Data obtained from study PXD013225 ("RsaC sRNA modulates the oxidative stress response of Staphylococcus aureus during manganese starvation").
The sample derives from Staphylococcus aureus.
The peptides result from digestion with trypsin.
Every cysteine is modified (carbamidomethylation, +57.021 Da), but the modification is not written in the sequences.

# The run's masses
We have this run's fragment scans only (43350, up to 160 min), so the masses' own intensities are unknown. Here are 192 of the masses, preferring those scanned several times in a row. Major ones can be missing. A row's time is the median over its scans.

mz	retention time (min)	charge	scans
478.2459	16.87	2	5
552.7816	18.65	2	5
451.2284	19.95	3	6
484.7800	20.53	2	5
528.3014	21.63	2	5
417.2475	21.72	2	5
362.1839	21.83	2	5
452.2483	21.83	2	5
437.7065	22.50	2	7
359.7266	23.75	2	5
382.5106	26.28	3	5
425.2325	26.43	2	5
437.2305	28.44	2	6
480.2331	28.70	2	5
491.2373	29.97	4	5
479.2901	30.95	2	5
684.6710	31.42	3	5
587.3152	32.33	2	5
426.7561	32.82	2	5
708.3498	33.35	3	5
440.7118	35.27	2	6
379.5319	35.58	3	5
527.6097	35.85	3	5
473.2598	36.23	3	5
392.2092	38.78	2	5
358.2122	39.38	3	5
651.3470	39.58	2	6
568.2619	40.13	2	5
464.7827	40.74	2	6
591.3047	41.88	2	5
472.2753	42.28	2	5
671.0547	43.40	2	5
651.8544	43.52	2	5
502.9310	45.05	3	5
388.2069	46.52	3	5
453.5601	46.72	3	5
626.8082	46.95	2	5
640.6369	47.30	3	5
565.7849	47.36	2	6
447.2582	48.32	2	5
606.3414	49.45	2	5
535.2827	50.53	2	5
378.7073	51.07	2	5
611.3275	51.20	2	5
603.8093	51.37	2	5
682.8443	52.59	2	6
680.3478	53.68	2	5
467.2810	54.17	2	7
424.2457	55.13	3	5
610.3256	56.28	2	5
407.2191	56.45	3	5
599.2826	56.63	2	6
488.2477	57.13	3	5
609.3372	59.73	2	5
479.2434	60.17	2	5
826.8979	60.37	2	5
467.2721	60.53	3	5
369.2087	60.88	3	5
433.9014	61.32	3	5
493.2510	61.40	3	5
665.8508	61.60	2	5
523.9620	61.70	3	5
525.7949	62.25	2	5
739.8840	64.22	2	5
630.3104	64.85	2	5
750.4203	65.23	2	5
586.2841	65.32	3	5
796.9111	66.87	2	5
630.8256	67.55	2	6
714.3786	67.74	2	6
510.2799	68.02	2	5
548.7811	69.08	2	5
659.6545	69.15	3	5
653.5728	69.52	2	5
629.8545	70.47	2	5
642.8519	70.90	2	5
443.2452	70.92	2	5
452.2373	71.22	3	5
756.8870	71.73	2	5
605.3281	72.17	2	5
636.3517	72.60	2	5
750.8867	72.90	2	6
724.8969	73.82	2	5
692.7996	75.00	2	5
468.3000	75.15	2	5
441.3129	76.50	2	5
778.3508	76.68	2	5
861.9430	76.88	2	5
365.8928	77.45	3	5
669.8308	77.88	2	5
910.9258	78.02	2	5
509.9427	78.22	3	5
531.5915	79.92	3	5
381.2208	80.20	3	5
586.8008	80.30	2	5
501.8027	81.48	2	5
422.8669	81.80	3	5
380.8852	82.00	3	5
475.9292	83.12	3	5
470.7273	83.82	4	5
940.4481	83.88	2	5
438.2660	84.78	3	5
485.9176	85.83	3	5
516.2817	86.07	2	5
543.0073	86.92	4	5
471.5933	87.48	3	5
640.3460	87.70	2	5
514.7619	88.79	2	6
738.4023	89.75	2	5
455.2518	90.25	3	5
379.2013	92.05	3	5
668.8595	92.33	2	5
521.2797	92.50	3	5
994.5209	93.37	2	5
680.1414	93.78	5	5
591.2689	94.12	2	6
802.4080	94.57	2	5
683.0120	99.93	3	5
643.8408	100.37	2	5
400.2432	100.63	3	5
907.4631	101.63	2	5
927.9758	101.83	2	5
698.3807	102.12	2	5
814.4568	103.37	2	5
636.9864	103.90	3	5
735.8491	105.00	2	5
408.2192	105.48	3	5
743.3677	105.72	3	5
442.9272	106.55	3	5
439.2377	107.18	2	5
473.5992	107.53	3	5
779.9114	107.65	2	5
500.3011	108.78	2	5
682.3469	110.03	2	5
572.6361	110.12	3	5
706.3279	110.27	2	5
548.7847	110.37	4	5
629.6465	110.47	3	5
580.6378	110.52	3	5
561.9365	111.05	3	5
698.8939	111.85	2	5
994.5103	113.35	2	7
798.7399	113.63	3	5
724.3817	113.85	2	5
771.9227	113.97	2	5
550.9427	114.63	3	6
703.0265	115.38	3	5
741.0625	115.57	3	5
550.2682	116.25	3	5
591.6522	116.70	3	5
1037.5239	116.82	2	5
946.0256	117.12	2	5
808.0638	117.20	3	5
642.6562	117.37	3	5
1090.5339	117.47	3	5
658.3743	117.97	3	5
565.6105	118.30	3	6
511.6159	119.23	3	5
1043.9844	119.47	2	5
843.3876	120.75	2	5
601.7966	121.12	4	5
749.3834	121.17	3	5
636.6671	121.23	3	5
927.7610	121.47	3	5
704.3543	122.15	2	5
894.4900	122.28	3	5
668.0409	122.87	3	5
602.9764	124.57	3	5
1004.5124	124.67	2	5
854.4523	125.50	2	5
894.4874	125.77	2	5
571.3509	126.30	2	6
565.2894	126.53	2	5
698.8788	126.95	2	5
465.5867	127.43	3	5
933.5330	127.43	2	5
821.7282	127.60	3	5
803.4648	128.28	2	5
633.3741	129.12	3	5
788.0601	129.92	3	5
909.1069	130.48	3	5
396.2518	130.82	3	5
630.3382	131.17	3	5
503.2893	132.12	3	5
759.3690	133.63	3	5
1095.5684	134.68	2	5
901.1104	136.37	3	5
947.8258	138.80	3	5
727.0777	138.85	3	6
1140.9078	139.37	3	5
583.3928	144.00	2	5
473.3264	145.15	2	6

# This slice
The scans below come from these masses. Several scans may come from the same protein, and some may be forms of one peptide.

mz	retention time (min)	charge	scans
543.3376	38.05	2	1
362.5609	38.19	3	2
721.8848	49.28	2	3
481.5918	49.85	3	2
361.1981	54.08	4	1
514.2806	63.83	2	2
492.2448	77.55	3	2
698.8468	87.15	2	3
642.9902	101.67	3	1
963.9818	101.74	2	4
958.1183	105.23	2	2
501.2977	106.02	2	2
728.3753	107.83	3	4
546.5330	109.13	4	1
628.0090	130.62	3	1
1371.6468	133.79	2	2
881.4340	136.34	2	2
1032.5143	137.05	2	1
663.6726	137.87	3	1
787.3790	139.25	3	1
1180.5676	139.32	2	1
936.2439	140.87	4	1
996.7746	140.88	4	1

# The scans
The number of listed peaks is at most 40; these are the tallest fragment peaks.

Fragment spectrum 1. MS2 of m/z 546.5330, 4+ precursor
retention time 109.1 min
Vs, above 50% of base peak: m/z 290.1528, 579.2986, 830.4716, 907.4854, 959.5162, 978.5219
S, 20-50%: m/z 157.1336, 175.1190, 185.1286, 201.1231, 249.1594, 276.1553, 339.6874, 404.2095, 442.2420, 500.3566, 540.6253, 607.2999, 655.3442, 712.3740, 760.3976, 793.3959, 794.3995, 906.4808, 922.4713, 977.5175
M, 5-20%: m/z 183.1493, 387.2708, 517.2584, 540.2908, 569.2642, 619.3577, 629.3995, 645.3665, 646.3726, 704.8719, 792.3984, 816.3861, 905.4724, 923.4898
Peaks accounted for: 201.1231 is y2-NH3, 517.2584 is y9-NH3^2, 607.2999 is y10^2, 645.3665 is y6, 712.3740 is y12^2, 922.4713 is y8
Candidate: SSDLKQTPLYQNYVDRGAK
ID confidence: 60%
Also possible: none found
Protein: Aminomethyltransferase (gcvT, P64224), if the peptide is right

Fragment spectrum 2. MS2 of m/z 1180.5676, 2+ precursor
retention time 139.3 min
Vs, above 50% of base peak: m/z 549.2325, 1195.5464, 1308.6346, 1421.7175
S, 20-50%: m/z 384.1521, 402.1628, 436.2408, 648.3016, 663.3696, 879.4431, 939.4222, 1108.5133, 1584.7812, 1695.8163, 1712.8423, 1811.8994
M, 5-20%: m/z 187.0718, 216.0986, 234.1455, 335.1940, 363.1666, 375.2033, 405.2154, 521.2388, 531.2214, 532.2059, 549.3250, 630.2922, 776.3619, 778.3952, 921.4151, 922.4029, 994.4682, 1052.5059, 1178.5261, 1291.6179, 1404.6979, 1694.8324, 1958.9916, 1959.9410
Peaks accounted for: 187.0718 is b2, 216.0986 is internal SQ, 234.1455 is y2, 335.1940 is y3, 363.1666 is internal SQF, 375.2033 is internal QFV, 384.1521 is b4-H2O, 402.1628 is b4, 405.2154 is internal QYL, 436.2408 is y4, 521.2388 is a5, 531.2214 is b5-H2O, 532.2059 is b5-NH3, 549.2325 is b5, 549.3250 is y5, 630.2922 is b6-H2O, 648.3016 is b6, 663.3696 is y6, 776.3619 is b7, 778.3952 is y7, 879.4431 is y8, 921.4151 is b8-H2O, 922.4029 is b8-NH3, 939.4222 is b8, 994.4682 is y9, 1052.5059 is b9, 1108.5133 is y10, 1178.5261 is y11-NH3, 1195.5464 is y11, 1308.6346 is y12, 1404.6979 is y13-NH3, 1421.7175 is y13, 1584.7812 is y14, 1694.8324 is y15-H2O, 1695.8163 is y15-NH3, 1712.8423 is y15, 1811.8994 is y16, 1958.9916 is y17
Candidate: DASQFVQYLLSNDTDNLTTSK
ID confidence: 99%
Also possible: none found
Protein: Aminomethyltransferase (gcvT, P64224)

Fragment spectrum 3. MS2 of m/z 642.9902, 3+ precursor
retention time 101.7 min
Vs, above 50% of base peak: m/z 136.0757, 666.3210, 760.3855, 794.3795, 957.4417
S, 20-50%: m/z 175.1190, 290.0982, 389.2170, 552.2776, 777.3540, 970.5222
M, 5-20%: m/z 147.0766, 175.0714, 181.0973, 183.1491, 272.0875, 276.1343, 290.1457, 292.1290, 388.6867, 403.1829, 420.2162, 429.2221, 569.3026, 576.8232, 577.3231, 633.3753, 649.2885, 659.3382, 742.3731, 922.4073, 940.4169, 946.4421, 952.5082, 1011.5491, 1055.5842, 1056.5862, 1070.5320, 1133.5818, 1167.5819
Peaks accounted for: 136.0757 is Y immonium, 147.0766 is a2, 175.0714 is b2, 175.1190 is y1, 272.0875 is b3-H2O, 290.0982 is b3, 290.1457 is y2, 292.1290 is internal YQ, 388.6867 is y6-H2O^2, 389.2170 is y3, 403.1829 is b4, 420.2162 is b8-H2O^2, 429.2221 is b8^2, 552.2776 is y4, 649.2885 is y5-NH3, 659.3382 is b6, 666.3210 is y5, 742.3731 is b7-H2O, 760.3855 is b7, 777.3540 is y6-NH3, 794.3795 is y6, 940.4169 is y7-NH3, 952.5082 is b9-H2O, 957.4417 is y7, 970.5222 is b9, 1070.5320 is y8, 1133.5818 is b10, 1167.5819 is y9
Candidate: SSDLKQTPLYQNYVDR
ID confidence: 99%
Also possible: none found
Protein: Aminomethyltransferase (gcvT, P64224)

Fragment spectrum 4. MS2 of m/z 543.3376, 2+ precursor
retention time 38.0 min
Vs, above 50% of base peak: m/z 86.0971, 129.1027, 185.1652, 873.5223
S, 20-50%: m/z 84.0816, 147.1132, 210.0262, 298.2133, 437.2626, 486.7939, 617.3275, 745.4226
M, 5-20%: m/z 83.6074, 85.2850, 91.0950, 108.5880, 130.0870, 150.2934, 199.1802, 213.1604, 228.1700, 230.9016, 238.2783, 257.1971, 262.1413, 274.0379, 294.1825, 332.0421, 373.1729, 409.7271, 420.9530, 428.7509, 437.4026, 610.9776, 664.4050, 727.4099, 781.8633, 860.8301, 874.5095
Peaks accounted for: 84.0816 is K-NH3 immonium, 86.0971 is L/I immonium, 129.1027 is y1-H2O, 130.0870 is y1-NH3, 147.1132 is y1, 185.1652 is a2, 213.1604 is b2, 228.1700 is internal VK, 257.1971 is internal KK, 262.1413 is y2, 428.7509 is y7-NH3^2, 437.2626 is y7^2, 486.7939 is y8^2, 617.3275 is y5, 727.4099 is y6-H2O, 745.4226 is y6, 873.5223 is y7
Candidate: IVKKNQIDK
ID confidence: 99%
Also possible: none found
Protein: Aminomethyltransferase (gcvT, P64224)

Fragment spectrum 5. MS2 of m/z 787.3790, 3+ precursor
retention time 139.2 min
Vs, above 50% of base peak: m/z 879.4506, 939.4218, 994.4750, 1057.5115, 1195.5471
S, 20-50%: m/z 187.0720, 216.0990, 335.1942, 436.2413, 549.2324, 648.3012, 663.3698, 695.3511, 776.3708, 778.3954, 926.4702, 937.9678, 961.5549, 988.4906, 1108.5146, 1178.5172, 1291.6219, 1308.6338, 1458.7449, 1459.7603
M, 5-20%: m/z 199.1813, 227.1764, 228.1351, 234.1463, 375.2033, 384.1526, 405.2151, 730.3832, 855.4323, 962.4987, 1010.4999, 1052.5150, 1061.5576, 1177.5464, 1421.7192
The same neutral mass as scan 2, in a different charge state and at about the same time. Shared peaks include that scan's y6, y7, y8, y9, y10, y11, y12 and y13.
Peaks accounted for: 187.0720 is b2, 199.1813 is internal LL-CO, 216.0990 is internal SQ, 227.1764 is internal LL, 228.1351 is internal VQ, 234.1463 is y2, 335.1942 is y3, 375.2033 is internal QFV, 384.1526 is b4-H2O, 405.2151 is internal QYL, 436.2413 is y4, 549.2324 is b5, 648.3012 is b6, 663.3698 is y6, 778.3954 is y7, 879.4506 is y8, 939.4218 is b8, 994.4750 is y9, 1052.5150 is b9, 1108.5146 is y10, 1177.5464 is y11-H2O, 1178.5172 is y11-NH3, 1195.5471 is y11, 1308.6338 is y12, 1421.7192 is y13
Candidate: DASQFVQYLLSNDTDNLTTSK
ID confidence: 99%
Also possible: none found
Protein: Aminomethyltransferase (gcvT, P64224)

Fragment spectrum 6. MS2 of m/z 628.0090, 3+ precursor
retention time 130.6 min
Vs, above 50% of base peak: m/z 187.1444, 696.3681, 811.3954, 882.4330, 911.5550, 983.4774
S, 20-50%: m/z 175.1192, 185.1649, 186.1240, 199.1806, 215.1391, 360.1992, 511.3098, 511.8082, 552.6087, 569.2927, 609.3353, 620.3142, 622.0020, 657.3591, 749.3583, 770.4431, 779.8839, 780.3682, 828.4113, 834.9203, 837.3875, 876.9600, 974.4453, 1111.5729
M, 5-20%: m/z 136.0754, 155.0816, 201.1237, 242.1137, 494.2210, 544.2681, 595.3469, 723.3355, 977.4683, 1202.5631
Peaks accounted for: none made
Candidate: not identified
Some peaks fit a peptide that may have been co-isolated: KGLADTALKTADSGYLTR, 3+, precursor 627.67. Ions: 175.1192 is y1, 186.1240 is b2, 609.3353 is y5, 657.3591 is b7, 696.3681 is y6, 770.4431 is b8, 811.3954 is y7, 882.4330 is y8, 983.4774 is y9, 1111.5729 is y10

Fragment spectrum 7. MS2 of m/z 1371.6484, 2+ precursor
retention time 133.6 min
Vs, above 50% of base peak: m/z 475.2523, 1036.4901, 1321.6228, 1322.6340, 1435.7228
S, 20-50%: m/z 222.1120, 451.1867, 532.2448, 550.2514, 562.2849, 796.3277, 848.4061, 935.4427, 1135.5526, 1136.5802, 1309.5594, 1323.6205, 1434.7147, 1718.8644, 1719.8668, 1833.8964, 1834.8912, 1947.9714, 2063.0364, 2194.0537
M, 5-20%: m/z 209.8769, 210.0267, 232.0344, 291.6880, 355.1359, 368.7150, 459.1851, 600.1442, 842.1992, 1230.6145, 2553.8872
Peaks accounted for: 451.1867 is b4, 475.2523 is y5, 532.2448 is b5-H2O, 550.2514 is b5, 562.2849 is y6, 796.3277 is b7, 848.4061 is y9, 935.4427 is y10, 1036.4901 is y11, 1135.5526 is y12, 1321.6228 is y14, 1322.6340 is y14 M+1, 1434.7147 is y15, 1435.7228 is y15 M+1, 1718.8644 is y18, 1719.8668 is y18 M+1, 1833.8964 is y19, 1834.8912 is y19 M+1
Candidate: TGYEVMDLDGNIIGEVTSGTQSPSSGK
ID confidence: 99%
Also possible: none found
Protein: Aminomethyltransferase (gcvT, P64224)

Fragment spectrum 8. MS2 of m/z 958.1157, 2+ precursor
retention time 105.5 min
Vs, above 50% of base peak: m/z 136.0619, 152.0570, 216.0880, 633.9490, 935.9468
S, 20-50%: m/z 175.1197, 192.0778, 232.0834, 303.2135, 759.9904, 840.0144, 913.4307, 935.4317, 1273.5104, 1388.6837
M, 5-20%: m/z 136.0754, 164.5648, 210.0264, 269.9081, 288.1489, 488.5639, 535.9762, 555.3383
Peaks accounted for: none made
Candidate: unidentified

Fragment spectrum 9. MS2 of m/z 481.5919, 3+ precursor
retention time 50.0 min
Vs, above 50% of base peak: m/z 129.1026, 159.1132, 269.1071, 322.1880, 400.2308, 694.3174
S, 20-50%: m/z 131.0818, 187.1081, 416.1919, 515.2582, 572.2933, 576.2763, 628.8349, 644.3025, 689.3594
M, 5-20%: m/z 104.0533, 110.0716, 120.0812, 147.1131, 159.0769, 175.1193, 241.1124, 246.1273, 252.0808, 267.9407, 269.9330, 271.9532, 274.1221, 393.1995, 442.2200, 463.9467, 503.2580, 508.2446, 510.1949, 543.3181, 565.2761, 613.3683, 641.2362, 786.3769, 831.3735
Peaks accounted for: 159.1132 is a2, 175.1193 is y1, 187.1081 is b2, 400.2308 is y4, 442.2200 is y8-NH3^2, 508.2446 is y9^2, 515.2582 is y5, 543.3181 is b5, 572.2933 is y10^2, 628.8349 is y11^2, 644.3025 is y6
Candidate: SVLKDQKEN[+0.9840]GAPR
ID confidence: 99%
Also possible: none found
Protein: Aminomethyltransferase (gcvT, P64224)

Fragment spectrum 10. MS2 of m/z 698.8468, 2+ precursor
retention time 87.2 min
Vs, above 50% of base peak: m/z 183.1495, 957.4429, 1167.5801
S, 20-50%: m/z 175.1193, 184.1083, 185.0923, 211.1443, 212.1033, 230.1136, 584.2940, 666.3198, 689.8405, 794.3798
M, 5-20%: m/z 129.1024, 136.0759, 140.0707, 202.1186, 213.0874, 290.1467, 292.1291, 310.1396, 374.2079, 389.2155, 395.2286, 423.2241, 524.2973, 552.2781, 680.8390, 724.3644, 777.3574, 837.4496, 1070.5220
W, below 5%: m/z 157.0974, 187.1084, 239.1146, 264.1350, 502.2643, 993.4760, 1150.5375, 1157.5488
Compared with scan 3, this peptide measures about 530.27 Da lighter. Recurring here: that scan's y2, y3, y4, y5, y6, y7, y8 and y9. Shifted by that mass: scan 3's b7 to 230.1136 (b2 here).
Peaks accounted for: 136.0759 is Y immonium, 175.1193 is y1, 183.1495 is internal PL-CO, 202.1186 is a2, 211.1443 is internal PL, 212.1033 is b2-H2O, 213.0874 is b2-NH3, 230.1136 is b2, 264.1350 is internal YQ-CO, 290.1467 is y2, 292.1291 is internal YQ, 310.1396 is b3-NH3, 374.2079 is internal PLY, 389.2155 is y3, 423.2241 is b4-NH3, 502.2643 is internal PLYQ, 552.2781 is y4, 584.2940 is y9^2, 666.3198 is y5, 689.8405 is parent-H2O^2, 777.3574 is y6-NH3, 794.3798 is y6, 957.4429 is y7, 1070.5220 is y8, 1167.5801 is y9
Candidate: QTPLYQNYVDR
ID confidence: 99%
Also possible: none found
Protein: Aminomethyltransferase (gcvT, P64224)

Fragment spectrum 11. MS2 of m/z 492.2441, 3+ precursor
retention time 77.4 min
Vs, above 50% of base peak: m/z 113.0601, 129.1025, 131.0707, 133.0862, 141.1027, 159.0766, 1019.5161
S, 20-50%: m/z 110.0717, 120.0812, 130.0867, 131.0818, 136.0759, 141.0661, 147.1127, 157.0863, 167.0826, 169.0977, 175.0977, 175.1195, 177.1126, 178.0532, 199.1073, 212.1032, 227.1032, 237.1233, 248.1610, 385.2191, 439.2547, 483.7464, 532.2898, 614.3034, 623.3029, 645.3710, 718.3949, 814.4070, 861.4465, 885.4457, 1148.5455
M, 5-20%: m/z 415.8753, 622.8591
Peaks accounted for: none made
Candidate: not identified

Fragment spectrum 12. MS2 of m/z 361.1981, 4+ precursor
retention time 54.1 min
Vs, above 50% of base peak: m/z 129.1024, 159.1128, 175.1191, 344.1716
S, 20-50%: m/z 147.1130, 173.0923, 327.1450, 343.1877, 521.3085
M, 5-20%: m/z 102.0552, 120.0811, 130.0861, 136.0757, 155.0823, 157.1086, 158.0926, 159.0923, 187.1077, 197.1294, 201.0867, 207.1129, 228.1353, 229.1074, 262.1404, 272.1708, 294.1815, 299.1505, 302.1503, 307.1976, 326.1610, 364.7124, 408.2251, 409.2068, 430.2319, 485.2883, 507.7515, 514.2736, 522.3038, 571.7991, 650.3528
Compared with scan 9, the neutral mass is about 0.99 Da lighter. Recurring here: that scan's b2 and y1. Shifted by that mass, divided by the ion's charge: that scan's y5 to 514.2736, y9^2 to 507.7515, y10^2 to 571.7991.
Peaks accounted for: 102.0552 is E immonium, 157.1086 is y1-H2O, 158.0926 is y1-NH3, 159.1128 is a2, 175.1191 is y1, 187.1077 is b2, 272.1708 is y2, 507.7515 is y9^2, 514.2736 is y5, 571.7991 is y10^2
Candidate: SVLKDQKENGAPR
ID confidence: 99%
Also possible: none found
Protein: Aminomethyltransferase (gcvT, P64224)

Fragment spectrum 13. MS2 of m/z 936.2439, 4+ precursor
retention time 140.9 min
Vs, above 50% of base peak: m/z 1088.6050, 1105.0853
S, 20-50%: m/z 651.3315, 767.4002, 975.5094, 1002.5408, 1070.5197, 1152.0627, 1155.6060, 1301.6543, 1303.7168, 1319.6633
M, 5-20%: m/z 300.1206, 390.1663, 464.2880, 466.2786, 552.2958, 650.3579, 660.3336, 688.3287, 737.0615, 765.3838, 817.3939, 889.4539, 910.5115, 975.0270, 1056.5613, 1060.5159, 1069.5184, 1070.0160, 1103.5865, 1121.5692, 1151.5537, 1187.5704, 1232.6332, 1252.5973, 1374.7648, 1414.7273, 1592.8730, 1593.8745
Peaks accounted for: 390.1663 is internal PYE, 464.2880 is y4, 552.2958 is b11^2, 650.3579 is y6, 651.3315 is b13-H2O^2, 660.3336 is b13^2, 737.0615 is y21^3, 765.3838 is y7, 767.4002 is b15^2, 889.4539 is b9, 910.5115 is y18^2, 975.0270 is y19^2, 1002.5408 is b10, 1056.5613 is y20^2, 1088.6050 is y10, 1103.5865 is b11, 1105.0853 is y21^2, 1155.6060 is y22^2, 1232.6332 is b12, 1301.6543 is b13-H2O, 1303.7168 is y12, 1319.6633 is b13, 1374.7648 is y13, 1414.7273 is b14-H2O, 1592.8730 is y15, 1593.8745 is y15 M+1
Candidate: AGLPLHGQDLTESITPYEGGIAFASKPLIDADFIGK
ID confidence: 90%
Also possible: none found
Protein: Aminomethyltransferase (gcvT, P64224)

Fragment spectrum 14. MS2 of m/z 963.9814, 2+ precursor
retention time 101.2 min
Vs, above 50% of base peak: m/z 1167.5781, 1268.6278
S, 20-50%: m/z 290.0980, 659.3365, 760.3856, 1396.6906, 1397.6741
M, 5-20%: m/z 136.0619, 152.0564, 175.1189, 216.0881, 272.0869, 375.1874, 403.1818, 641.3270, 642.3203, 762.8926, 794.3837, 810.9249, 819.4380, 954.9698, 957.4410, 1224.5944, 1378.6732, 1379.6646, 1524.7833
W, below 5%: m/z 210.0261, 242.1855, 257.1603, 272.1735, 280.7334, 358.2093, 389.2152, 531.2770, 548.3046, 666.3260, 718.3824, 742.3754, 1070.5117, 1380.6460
The same neutral mass as scan 3, at another charge and at about the same time. The peaks in common include scan 3's b6, b7, y1, y3, y5, y6, y7 and y9.
Peaks accounted for: 175.1189 is y1, 242.1855 is internal LK, 257.1603 is internal KQ, 272.0869 is b3-H2O, 290.0980 is b3, 358.2093 is internal KQT, 375.1874 is a4, 389.2152 is y3, 403.1818 is b4, 531.2770 is b5, 641.3270 is b6-H2O, 659.3365 is b6, 666.3260 is y5, 742.3754 is b7-H2O, 760.3856 is b7, 762.8926 is y12^2, 794.3837 is y6, 810.9249 is y13-NH3^2, 819.4380 is y13^2, 954.9698 is parent-H2O^2, 957.4410 is y7, 1167.5781 is y9, 1268.6278 is y10, 1378.6732 is y11-H2O, 1379.6646 is y11-NH3, 1396.6906 is y11, 1524.7833 is y12
Candidate: SSDLKQTPLYQNYVDR
ID confidence: 99%
Also possible: none found
Protein: Aminomethyltransferase (gcvT, P64224)

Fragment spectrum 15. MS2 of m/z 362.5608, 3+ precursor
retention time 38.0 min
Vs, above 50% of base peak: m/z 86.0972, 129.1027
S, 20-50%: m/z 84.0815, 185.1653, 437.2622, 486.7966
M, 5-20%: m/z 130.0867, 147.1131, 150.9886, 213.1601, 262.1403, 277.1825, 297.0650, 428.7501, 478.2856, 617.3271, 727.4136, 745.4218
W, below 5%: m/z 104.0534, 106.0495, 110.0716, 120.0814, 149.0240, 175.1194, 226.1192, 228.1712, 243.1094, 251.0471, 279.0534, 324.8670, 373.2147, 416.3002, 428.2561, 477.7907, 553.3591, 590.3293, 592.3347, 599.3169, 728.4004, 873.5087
The same neutral mass as scan 4, in a different charge state and at about the same time. The peaks in common include scan 4's b2, y1, y2, y5, y6, y7, y7^2 and y8^2.
Peaks accounted for: 84.0815 is K-NH3 immonium, 86.0972 is L/I immonium, 129.1027 is y1-H2O, 130.0867 is y1-NH3, 147.1131 is y1, 185.1653 is a2, 213.1601 is b2, 228.1712 is internal VK, 243.1094 is internal NQ, 262.1403 is y2, 324.8670 is y8^3, 373.2147 is y6^2, 428.2561 is y7-H2O^2, 428.7501 is y7-NH3^2, 437.2622 is y7^2, 477.7907 is y8-H2O^2, 478.2856 is y8-NH3^2, 486.7966 is y8^2, 599.3169 is y5-H2O, 617.3271 is y5, 727.4136 is y6-H2O, 728.4004 is y6-NH3, 745.4218 is y6, 873.5087 is y7
Candidate: IVKKNQIDK
ID confidence: 99%
Also possible: none found
Protein: Aminomethyltransferase (gcvT, P64224)

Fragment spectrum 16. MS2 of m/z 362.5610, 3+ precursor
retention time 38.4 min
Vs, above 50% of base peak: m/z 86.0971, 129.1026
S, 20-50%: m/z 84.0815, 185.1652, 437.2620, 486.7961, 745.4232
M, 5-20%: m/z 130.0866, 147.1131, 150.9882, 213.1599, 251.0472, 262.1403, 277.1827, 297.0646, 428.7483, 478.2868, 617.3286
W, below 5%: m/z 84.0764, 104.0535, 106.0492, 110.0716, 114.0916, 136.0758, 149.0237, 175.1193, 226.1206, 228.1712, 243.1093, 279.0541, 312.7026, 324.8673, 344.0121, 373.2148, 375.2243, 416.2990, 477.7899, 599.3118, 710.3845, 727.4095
Same neutral mass as scan 4, at another charge and at about the same time. The peaks in common include that scan's b2, y1, y2, y5, y6, y7^2 and y8^2.
Peaks accounted for: 84.0815 is K-NH3 immonium, 86.0971 is L/I immonium, 129.1026 is y1-H2O, 130.0866 is y1-NH3, 147.1131 is y1, 185.1652 is a2, 213.1599 is b2, 228.1712 is internal VK, 243.1093 is internal NQ, 262.1403 is y2, 324.8673 is y8^3, 373.2148 is y6^2, 375.2243 is y3, 428.7483 is y7-NH3^2, 437.2620 is y7^2, 477.7899 is y8-H2O^2, 478.2868 is y8-NH3^2, 486.7961 is y8^2, 599.3118 is y5-H2O, 617.3286 is y5, 727.4095 is y6-H2O, 745.4232 is y6
Candidate: IVKKNQIDK
ID confidence: 99%
Also possible: none found
Protein: Aminomethyltransferase (gcvT, P64224)

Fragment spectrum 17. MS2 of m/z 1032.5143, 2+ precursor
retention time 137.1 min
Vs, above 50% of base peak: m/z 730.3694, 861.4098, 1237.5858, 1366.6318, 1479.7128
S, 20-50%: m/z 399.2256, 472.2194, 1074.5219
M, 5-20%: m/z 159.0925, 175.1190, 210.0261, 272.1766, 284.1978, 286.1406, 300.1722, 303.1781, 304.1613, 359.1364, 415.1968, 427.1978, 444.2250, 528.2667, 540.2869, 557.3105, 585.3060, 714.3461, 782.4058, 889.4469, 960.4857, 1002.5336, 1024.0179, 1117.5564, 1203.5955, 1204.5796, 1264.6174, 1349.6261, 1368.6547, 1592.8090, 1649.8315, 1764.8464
Peaks accounted for: 159.0925 is W immonium, 175.1190 is y1, 272.1766 is a2, 284.1978 is internal GLL, 286.1406 is internal DGL, 300.1722 is b2, 303.1781 is y3, 359.1364 is internal WDG, 399.2256 is internal DGLL, 415.1968 is b3, 444.2250 is a4, 472.2194 is b4, 557.3105 is a5, 585.3060 is b5, 730.3694 is y7, 861.4098 is y8, 960.4857 is y9, 1074.5219 is y10, 1203.5955 is b10, 1237.5858 is y11, 1366.6318 is y12, 1479.7128 is y13, 1592.8090 is y14, 1649.8315 is y15, 1764.8464 is y16
Candidate: IWDGLLEYNVMPCGLGAR
ID confidence: 90%
Also possible: none found
Protein: Aminomethyltransferase (gcvT, P64224)

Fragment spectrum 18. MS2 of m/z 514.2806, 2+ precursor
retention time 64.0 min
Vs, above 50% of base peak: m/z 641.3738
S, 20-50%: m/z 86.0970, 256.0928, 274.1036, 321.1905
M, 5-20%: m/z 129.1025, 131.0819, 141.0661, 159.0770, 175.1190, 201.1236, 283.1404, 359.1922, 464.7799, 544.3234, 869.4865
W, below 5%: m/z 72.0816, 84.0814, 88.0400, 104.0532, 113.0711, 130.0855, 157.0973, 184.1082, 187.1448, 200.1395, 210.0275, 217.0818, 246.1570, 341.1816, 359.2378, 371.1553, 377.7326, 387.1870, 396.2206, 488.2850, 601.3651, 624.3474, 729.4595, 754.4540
Peaks accounted for: 86.0970 is L/I immonium, 88.0400 is D immonium, 131.0819 is a2, 141.0661 is b2-H2O, 159.0770 is b2, 175.1190 is y1, 217.0818 is internal TD, 246.1570 is y2, 256.0928 is b3-H2O, 274.1036 is b3, 283.1404 is internal PGQ, 321.1905 is y6^2, 359.1922 is a4, 359.2378 is y3, 377.7326 is y7^2, 387.1870 is b4, 544.3234 is y5, 624.3474 is y6-NH3, 641.3738 is y6, 754.4540 is y7, 869.4865 is y8
Candidate: GTDLPGQIAR
ID confidence: 99%
Also possible: none found
Protein: Lipid II isoglutaminyl synthase (glutamine-hydrolyzing) subunit MurT (murT, A0A0H3JUU7)

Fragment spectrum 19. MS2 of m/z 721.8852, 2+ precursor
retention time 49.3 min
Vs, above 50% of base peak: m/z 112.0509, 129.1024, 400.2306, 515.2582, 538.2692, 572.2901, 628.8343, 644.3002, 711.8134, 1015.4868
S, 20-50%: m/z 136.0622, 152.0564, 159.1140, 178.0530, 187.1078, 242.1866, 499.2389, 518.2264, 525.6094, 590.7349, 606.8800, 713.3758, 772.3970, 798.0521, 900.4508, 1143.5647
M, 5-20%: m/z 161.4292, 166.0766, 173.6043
The same neutral mass as scan 9, at another charge. The peaks in common include that scan's b2, y4, y5, y6, y10^2 and y11^2.
Peaks accounted for: 159.1140 is a2, 187.1078 is b2, 242.1866 is internal LK, 400.2306 is y4, 499.2389 is y9-H2O^2, 515.2582 is y5, 572.2901 is y10^2, 628.8343 is y11^2, 644.3002 is y6, 713.3758 is parent-NH3^2, 772.3970 is y7, 900.4508 is y8, 1015.4868 is y9, 1143.5647 is y10
Candidate: SVLKDQKEN[+0.9840]GAPR
ID confidence: 99%
Also possible: none found
Protein: Aminomethyltransferase (gcvT, P64224)

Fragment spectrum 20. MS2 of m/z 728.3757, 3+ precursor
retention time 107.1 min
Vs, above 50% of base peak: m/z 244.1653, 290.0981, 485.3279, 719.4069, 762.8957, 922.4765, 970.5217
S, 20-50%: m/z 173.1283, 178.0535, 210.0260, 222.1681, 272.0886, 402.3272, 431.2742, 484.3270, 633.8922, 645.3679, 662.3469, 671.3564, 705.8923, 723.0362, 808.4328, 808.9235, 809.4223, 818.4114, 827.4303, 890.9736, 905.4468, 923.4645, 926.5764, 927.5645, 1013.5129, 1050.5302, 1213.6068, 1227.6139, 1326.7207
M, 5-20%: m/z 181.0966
Compared with scan 3, the neutral mass is about 256.16 Da heavier. Recurring here: scan 3's b3 and b9. Shifted by that mass: scan 3's y1 to 431.2742 (y4 here), y3 to 645.3679 (y6 here), y4 to 808.4328 (y7 here), y5 to 922.4765 (y8 here), y6 to 1050.5302 (y9 here).
Peaks accounted for: 272.0886 is b3-H2O, 290.0981 is b3, 431.2742 is y4, 645.3679 is y6, 762.8957 is y13^2, 808.4328 is y7, 818.4114 is y14-NH3^2, 890.9736 is y15^2, 905.4468 is y8-NH3, 922.4765 is y8, 970.5217 is b9, 1050.5302 is y9, 1213.6068 is y10
Candidate: SSDLKQTPLYQNYVDRGAK
ID confidence: 99%
Also possible: none found
Protein: Aminomethyltransferase (gcvT, P64224)

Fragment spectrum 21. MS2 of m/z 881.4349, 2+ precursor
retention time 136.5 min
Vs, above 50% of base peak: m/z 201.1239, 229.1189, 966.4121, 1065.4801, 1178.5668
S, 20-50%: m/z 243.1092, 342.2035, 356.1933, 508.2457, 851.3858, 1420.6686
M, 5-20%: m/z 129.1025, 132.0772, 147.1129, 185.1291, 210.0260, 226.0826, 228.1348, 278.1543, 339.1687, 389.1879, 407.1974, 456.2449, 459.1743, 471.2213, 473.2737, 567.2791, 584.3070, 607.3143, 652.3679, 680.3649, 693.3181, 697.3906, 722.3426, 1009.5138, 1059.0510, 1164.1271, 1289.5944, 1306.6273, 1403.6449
Peaks accounted for: 129.1025 is y1-H2O, 147.1129 is y1, 201.1239 is a2, 228.1348 is internal IN, 229.1189 is b2, 243.1092 is internal NQ, 278.1543 is y2, 342.2035 is b3, 356.1933 is internal INQ, 389.1879 is y3-H2O, 407.1974 is y3, 456.2449 is b4, 459.1743 is internal VDED, 508.2457 is y4, 567.2791 is b5-NH3, 584.3070 is b5, 607.3143 is y5, 680.3649 is b6-NH3, 697.3906 is b6, 722.3426 is y6, 851.3858 is y7, 966.4121 is y8, 1065.4801 is y9, 1178.5668 is y10, 1289.5944 is y11-NH3, 1306.6273 is y11, 1403.6449 is y12-NH3, 1420.6686 is y12
Candidate: DLINQLVDEDVTEMK
ID confidence: 99%
Also possible: none found
Protein: Aminomethyltransferase (gcvT, P64224)

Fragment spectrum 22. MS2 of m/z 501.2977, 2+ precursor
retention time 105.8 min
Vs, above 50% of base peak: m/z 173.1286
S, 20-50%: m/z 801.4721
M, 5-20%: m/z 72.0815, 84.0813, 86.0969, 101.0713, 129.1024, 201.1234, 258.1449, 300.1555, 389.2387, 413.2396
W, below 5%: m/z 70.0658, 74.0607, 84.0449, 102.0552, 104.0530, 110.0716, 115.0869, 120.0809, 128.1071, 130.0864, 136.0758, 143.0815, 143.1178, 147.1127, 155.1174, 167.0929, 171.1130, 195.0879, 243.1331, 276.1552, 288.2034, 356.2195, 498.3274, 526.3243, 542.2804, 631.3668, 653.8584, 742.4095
Peaks accounted for: 72.0815 is V immonium, 74.0607 is a1, 84.0449 is E-H2O immonium, 84.0813 is K-NH3 immonium, 86.0969 is L/I immonium, 102.0552 is E immonium, 129.1024 is y1-H2O, 130.0864 is y1-NH3, 143.1178 is internal GL-CO, 147.1127 is y1, 171.1130 is internal GL, 173.1286 is a2, 201.1234 is b2, 243.1331 is internal LE, 258.1449 is b3, 276.1552 is y2, 300.1555 is internal GLE, 356.2195 is internal LEL, 389.2387 is y3, 413.2396 is internal GLEL, 631.3668 is y5, 801.4721 is y7
Candidate: TVGLELLEK
ID confidence: 99%
Also possible: none found
Protein: Aminomethyltransferase (gcvT, P64224)

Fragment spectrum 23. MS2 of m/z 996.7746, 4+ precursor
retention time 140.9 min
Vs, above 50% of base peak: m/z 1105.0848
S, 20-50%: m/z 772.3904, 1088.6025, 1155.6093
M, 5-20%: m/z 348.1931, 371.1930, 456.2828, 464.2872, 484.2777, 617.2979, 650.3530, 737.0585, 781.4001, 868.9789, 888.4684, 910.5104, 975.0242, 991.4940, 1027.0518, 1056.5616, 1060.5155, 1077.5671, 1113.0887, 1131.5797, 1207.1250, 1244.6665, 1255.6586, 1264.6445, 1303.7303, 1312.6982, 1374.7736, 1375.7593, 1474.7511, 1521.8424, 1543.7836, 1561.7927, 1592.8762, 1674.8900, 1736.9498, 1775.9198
Compared with scan 13, the neutral mass is about 242.12 Da heavier. The peaks in common include that scan's y13, y15, y18^2, y19^2, y20^2, y21^2, y21^3 and y22^2. Moved by the same mass, divided by the ion's charge: that scan's b9 to 1131.5797 (b11 here), b10 to 1244.6665 (b12 here), b12 to 1474.7511 (b14 here), b13 to 1561.7927 (b15 here), b13^2 to 781.4001 (b15^2 here).
Peaks accounted for: 371.1930 is b4, 456.2828 is a5, 464.2872 is y4, 484.2777 is b5, 617.2979 is internal PYEGGI, 650.3530 is y6, 737.0585 is y21^3, 772.3904 is b15-H2O^2, 781.4001 is b15^2, 888.4684 is b17^2, 910.5104 is y18^2, 975.0242 is y19^2, 1056.5616 is y20^2, 1088.6025 is y10, 1105.0848 is y21^2, 1131.5797 is b11, 1155.6093 is y22^2, 1244.6665 is b12, 1255.6586 is y24^2, 1303.7303 is y12, 1374.7736 is y13, 1474.7511 is b14, 1521.8424 is y14, 1543.7836 is b15-H2O, 1561.7927 is b15, 1592.8762 is y15, 1674.8900 is b16, 1775.9198 is b17
Candidate: LEAGLPLHGQDLTESITPYEGGIAFASKPLIDADFIGK
ID confidence: 90%
Also possible: none found
Protein: Aminomethyltransferase (gcvT, P64224)

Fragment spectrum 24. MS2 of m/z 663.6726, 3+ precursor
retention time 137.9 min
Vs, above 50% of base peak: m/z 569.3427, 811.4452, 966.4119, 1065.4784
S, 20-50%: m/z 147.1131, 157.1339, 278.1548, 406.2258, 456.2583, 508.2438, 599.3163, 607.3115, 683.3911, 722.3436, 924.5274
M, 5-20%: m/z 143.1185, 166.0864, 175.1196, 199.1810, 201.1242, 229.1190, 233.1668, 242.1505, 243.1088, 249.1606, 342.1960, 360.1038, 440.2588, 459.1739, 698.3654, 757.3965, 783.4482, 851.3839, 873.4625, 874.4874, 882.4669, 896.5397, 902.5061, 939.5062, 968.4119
Relative to scan 21, this peptide measures about 227.14 Da heavier. The peaks in common include scan 21's y1, y2, y4, y5, y6, y7, y8 and y9. Moved by the same mass: that scan's b2 to 456.2583 (b4 here), b3 to 569.3427 (b5 here), b4 to 683.3911 (b6 here), b5 to 811.4452 (b7 here), b6 to 924.5274 (b8 here).
Peaks accounted for: 147.1131 is y1, 201.1242 is internal VT, 229.1190 is internal DL, 242.1505 is internal QL, 243.1088 is internal NQ, 278.1548 is y2, 342.1960 is b6^2, 360.1038 is internal DED, 406.2258 is b7^2, 456.2583 is b4, 459.1739 is internal VDED, 508.2438 is y4, 569.3427 is b5, 607.3115 is y5, 683.3911 is b6, 722.3436 is y6, 783.4482 is a7, 811.4452 is b7, 851.3839 is y7, 896.5397 is a8, 924.5274 is b8, 966.4119 is y8, 1065.4784 is y9
Candidate: ARDLINQLVDEDVTEMK
ID confidence: 99%
Also possible: none found
Protein: Aminomethyltransferase (gcvT, P64224)

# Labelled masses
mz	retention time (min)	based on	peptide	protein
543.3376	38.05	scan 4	IVKKNQIDK	gcvT
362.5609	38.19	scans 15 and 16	IVKKNQIDK	gcvT
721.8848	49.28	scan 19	SVLKDQKEN[+0.9840]GAPR	gcvT
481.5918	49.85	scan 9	SVLKDQKEN[+0.9840]GAPR	gcvT
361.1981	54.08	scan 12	SVLKDQKENGAPR	gcvT
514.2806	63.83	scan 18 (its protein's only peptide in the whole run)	GTDLPGQIAR	murT (rests on one peptide)
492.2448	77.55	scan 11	no label	-
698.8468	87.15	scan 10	QTPLYQNYVDR	gcvT
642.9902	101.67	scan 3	SSDLKQTPLYQNYVDR	gcvT
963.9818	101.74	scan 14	SSDLKQTPLYQNYVDR	gcvT
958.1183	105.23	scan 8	no label	-
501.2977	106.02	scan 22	TVGLELLEK	gcvT
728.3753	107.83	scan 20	SSDLKQTPLYQNYVDRGAK	gcvT
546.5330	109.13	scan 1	SSDLKQTPLYQNYVDRGAK (uncertain)	gcvT, if the peptide is right
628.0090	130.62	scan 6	no label	-
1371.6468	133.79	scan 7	TGYEVMDLDGNIIGEVTSGTQSPSSGK	gcvT
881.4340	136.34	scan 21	DLINQLVDEDVTEMK	gcvT
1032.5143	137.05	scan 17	IWDGLLEYNVMPCGLGAR	gcvT
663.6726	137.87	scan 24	ARDLINQLVDEDVTEMK	gcvT
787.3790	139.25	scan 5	DASQFVQYLLSNDTDNLTTSK	gcvT
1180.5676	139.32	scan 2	DASQFVQYLLSNDTDNLTTSK	gcvT
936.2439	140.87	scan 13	AGLPLHGQDLTESITPYEGGIAFASKPLIDADFIGK	gcvT
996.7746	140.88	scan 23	LEAGLPLHGQDLTESITPYEGGIAFASKPLIDADFIGK	gcvT

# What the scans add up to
- Scans 2, 3, 4, 5, 7, 9, 10, 12, 13, 14, 15, 16, 17, 19, 20, 21, 22, 23 and 24: 13 peptides of Aminomethyltransferase (gcvT, P64224). These scans cover residues 2-20, 64-84, 155-171, 211-228, 233-283, 285-293, 298-324 and 355-363 of its 363 residues. Scan 1 may belong here too.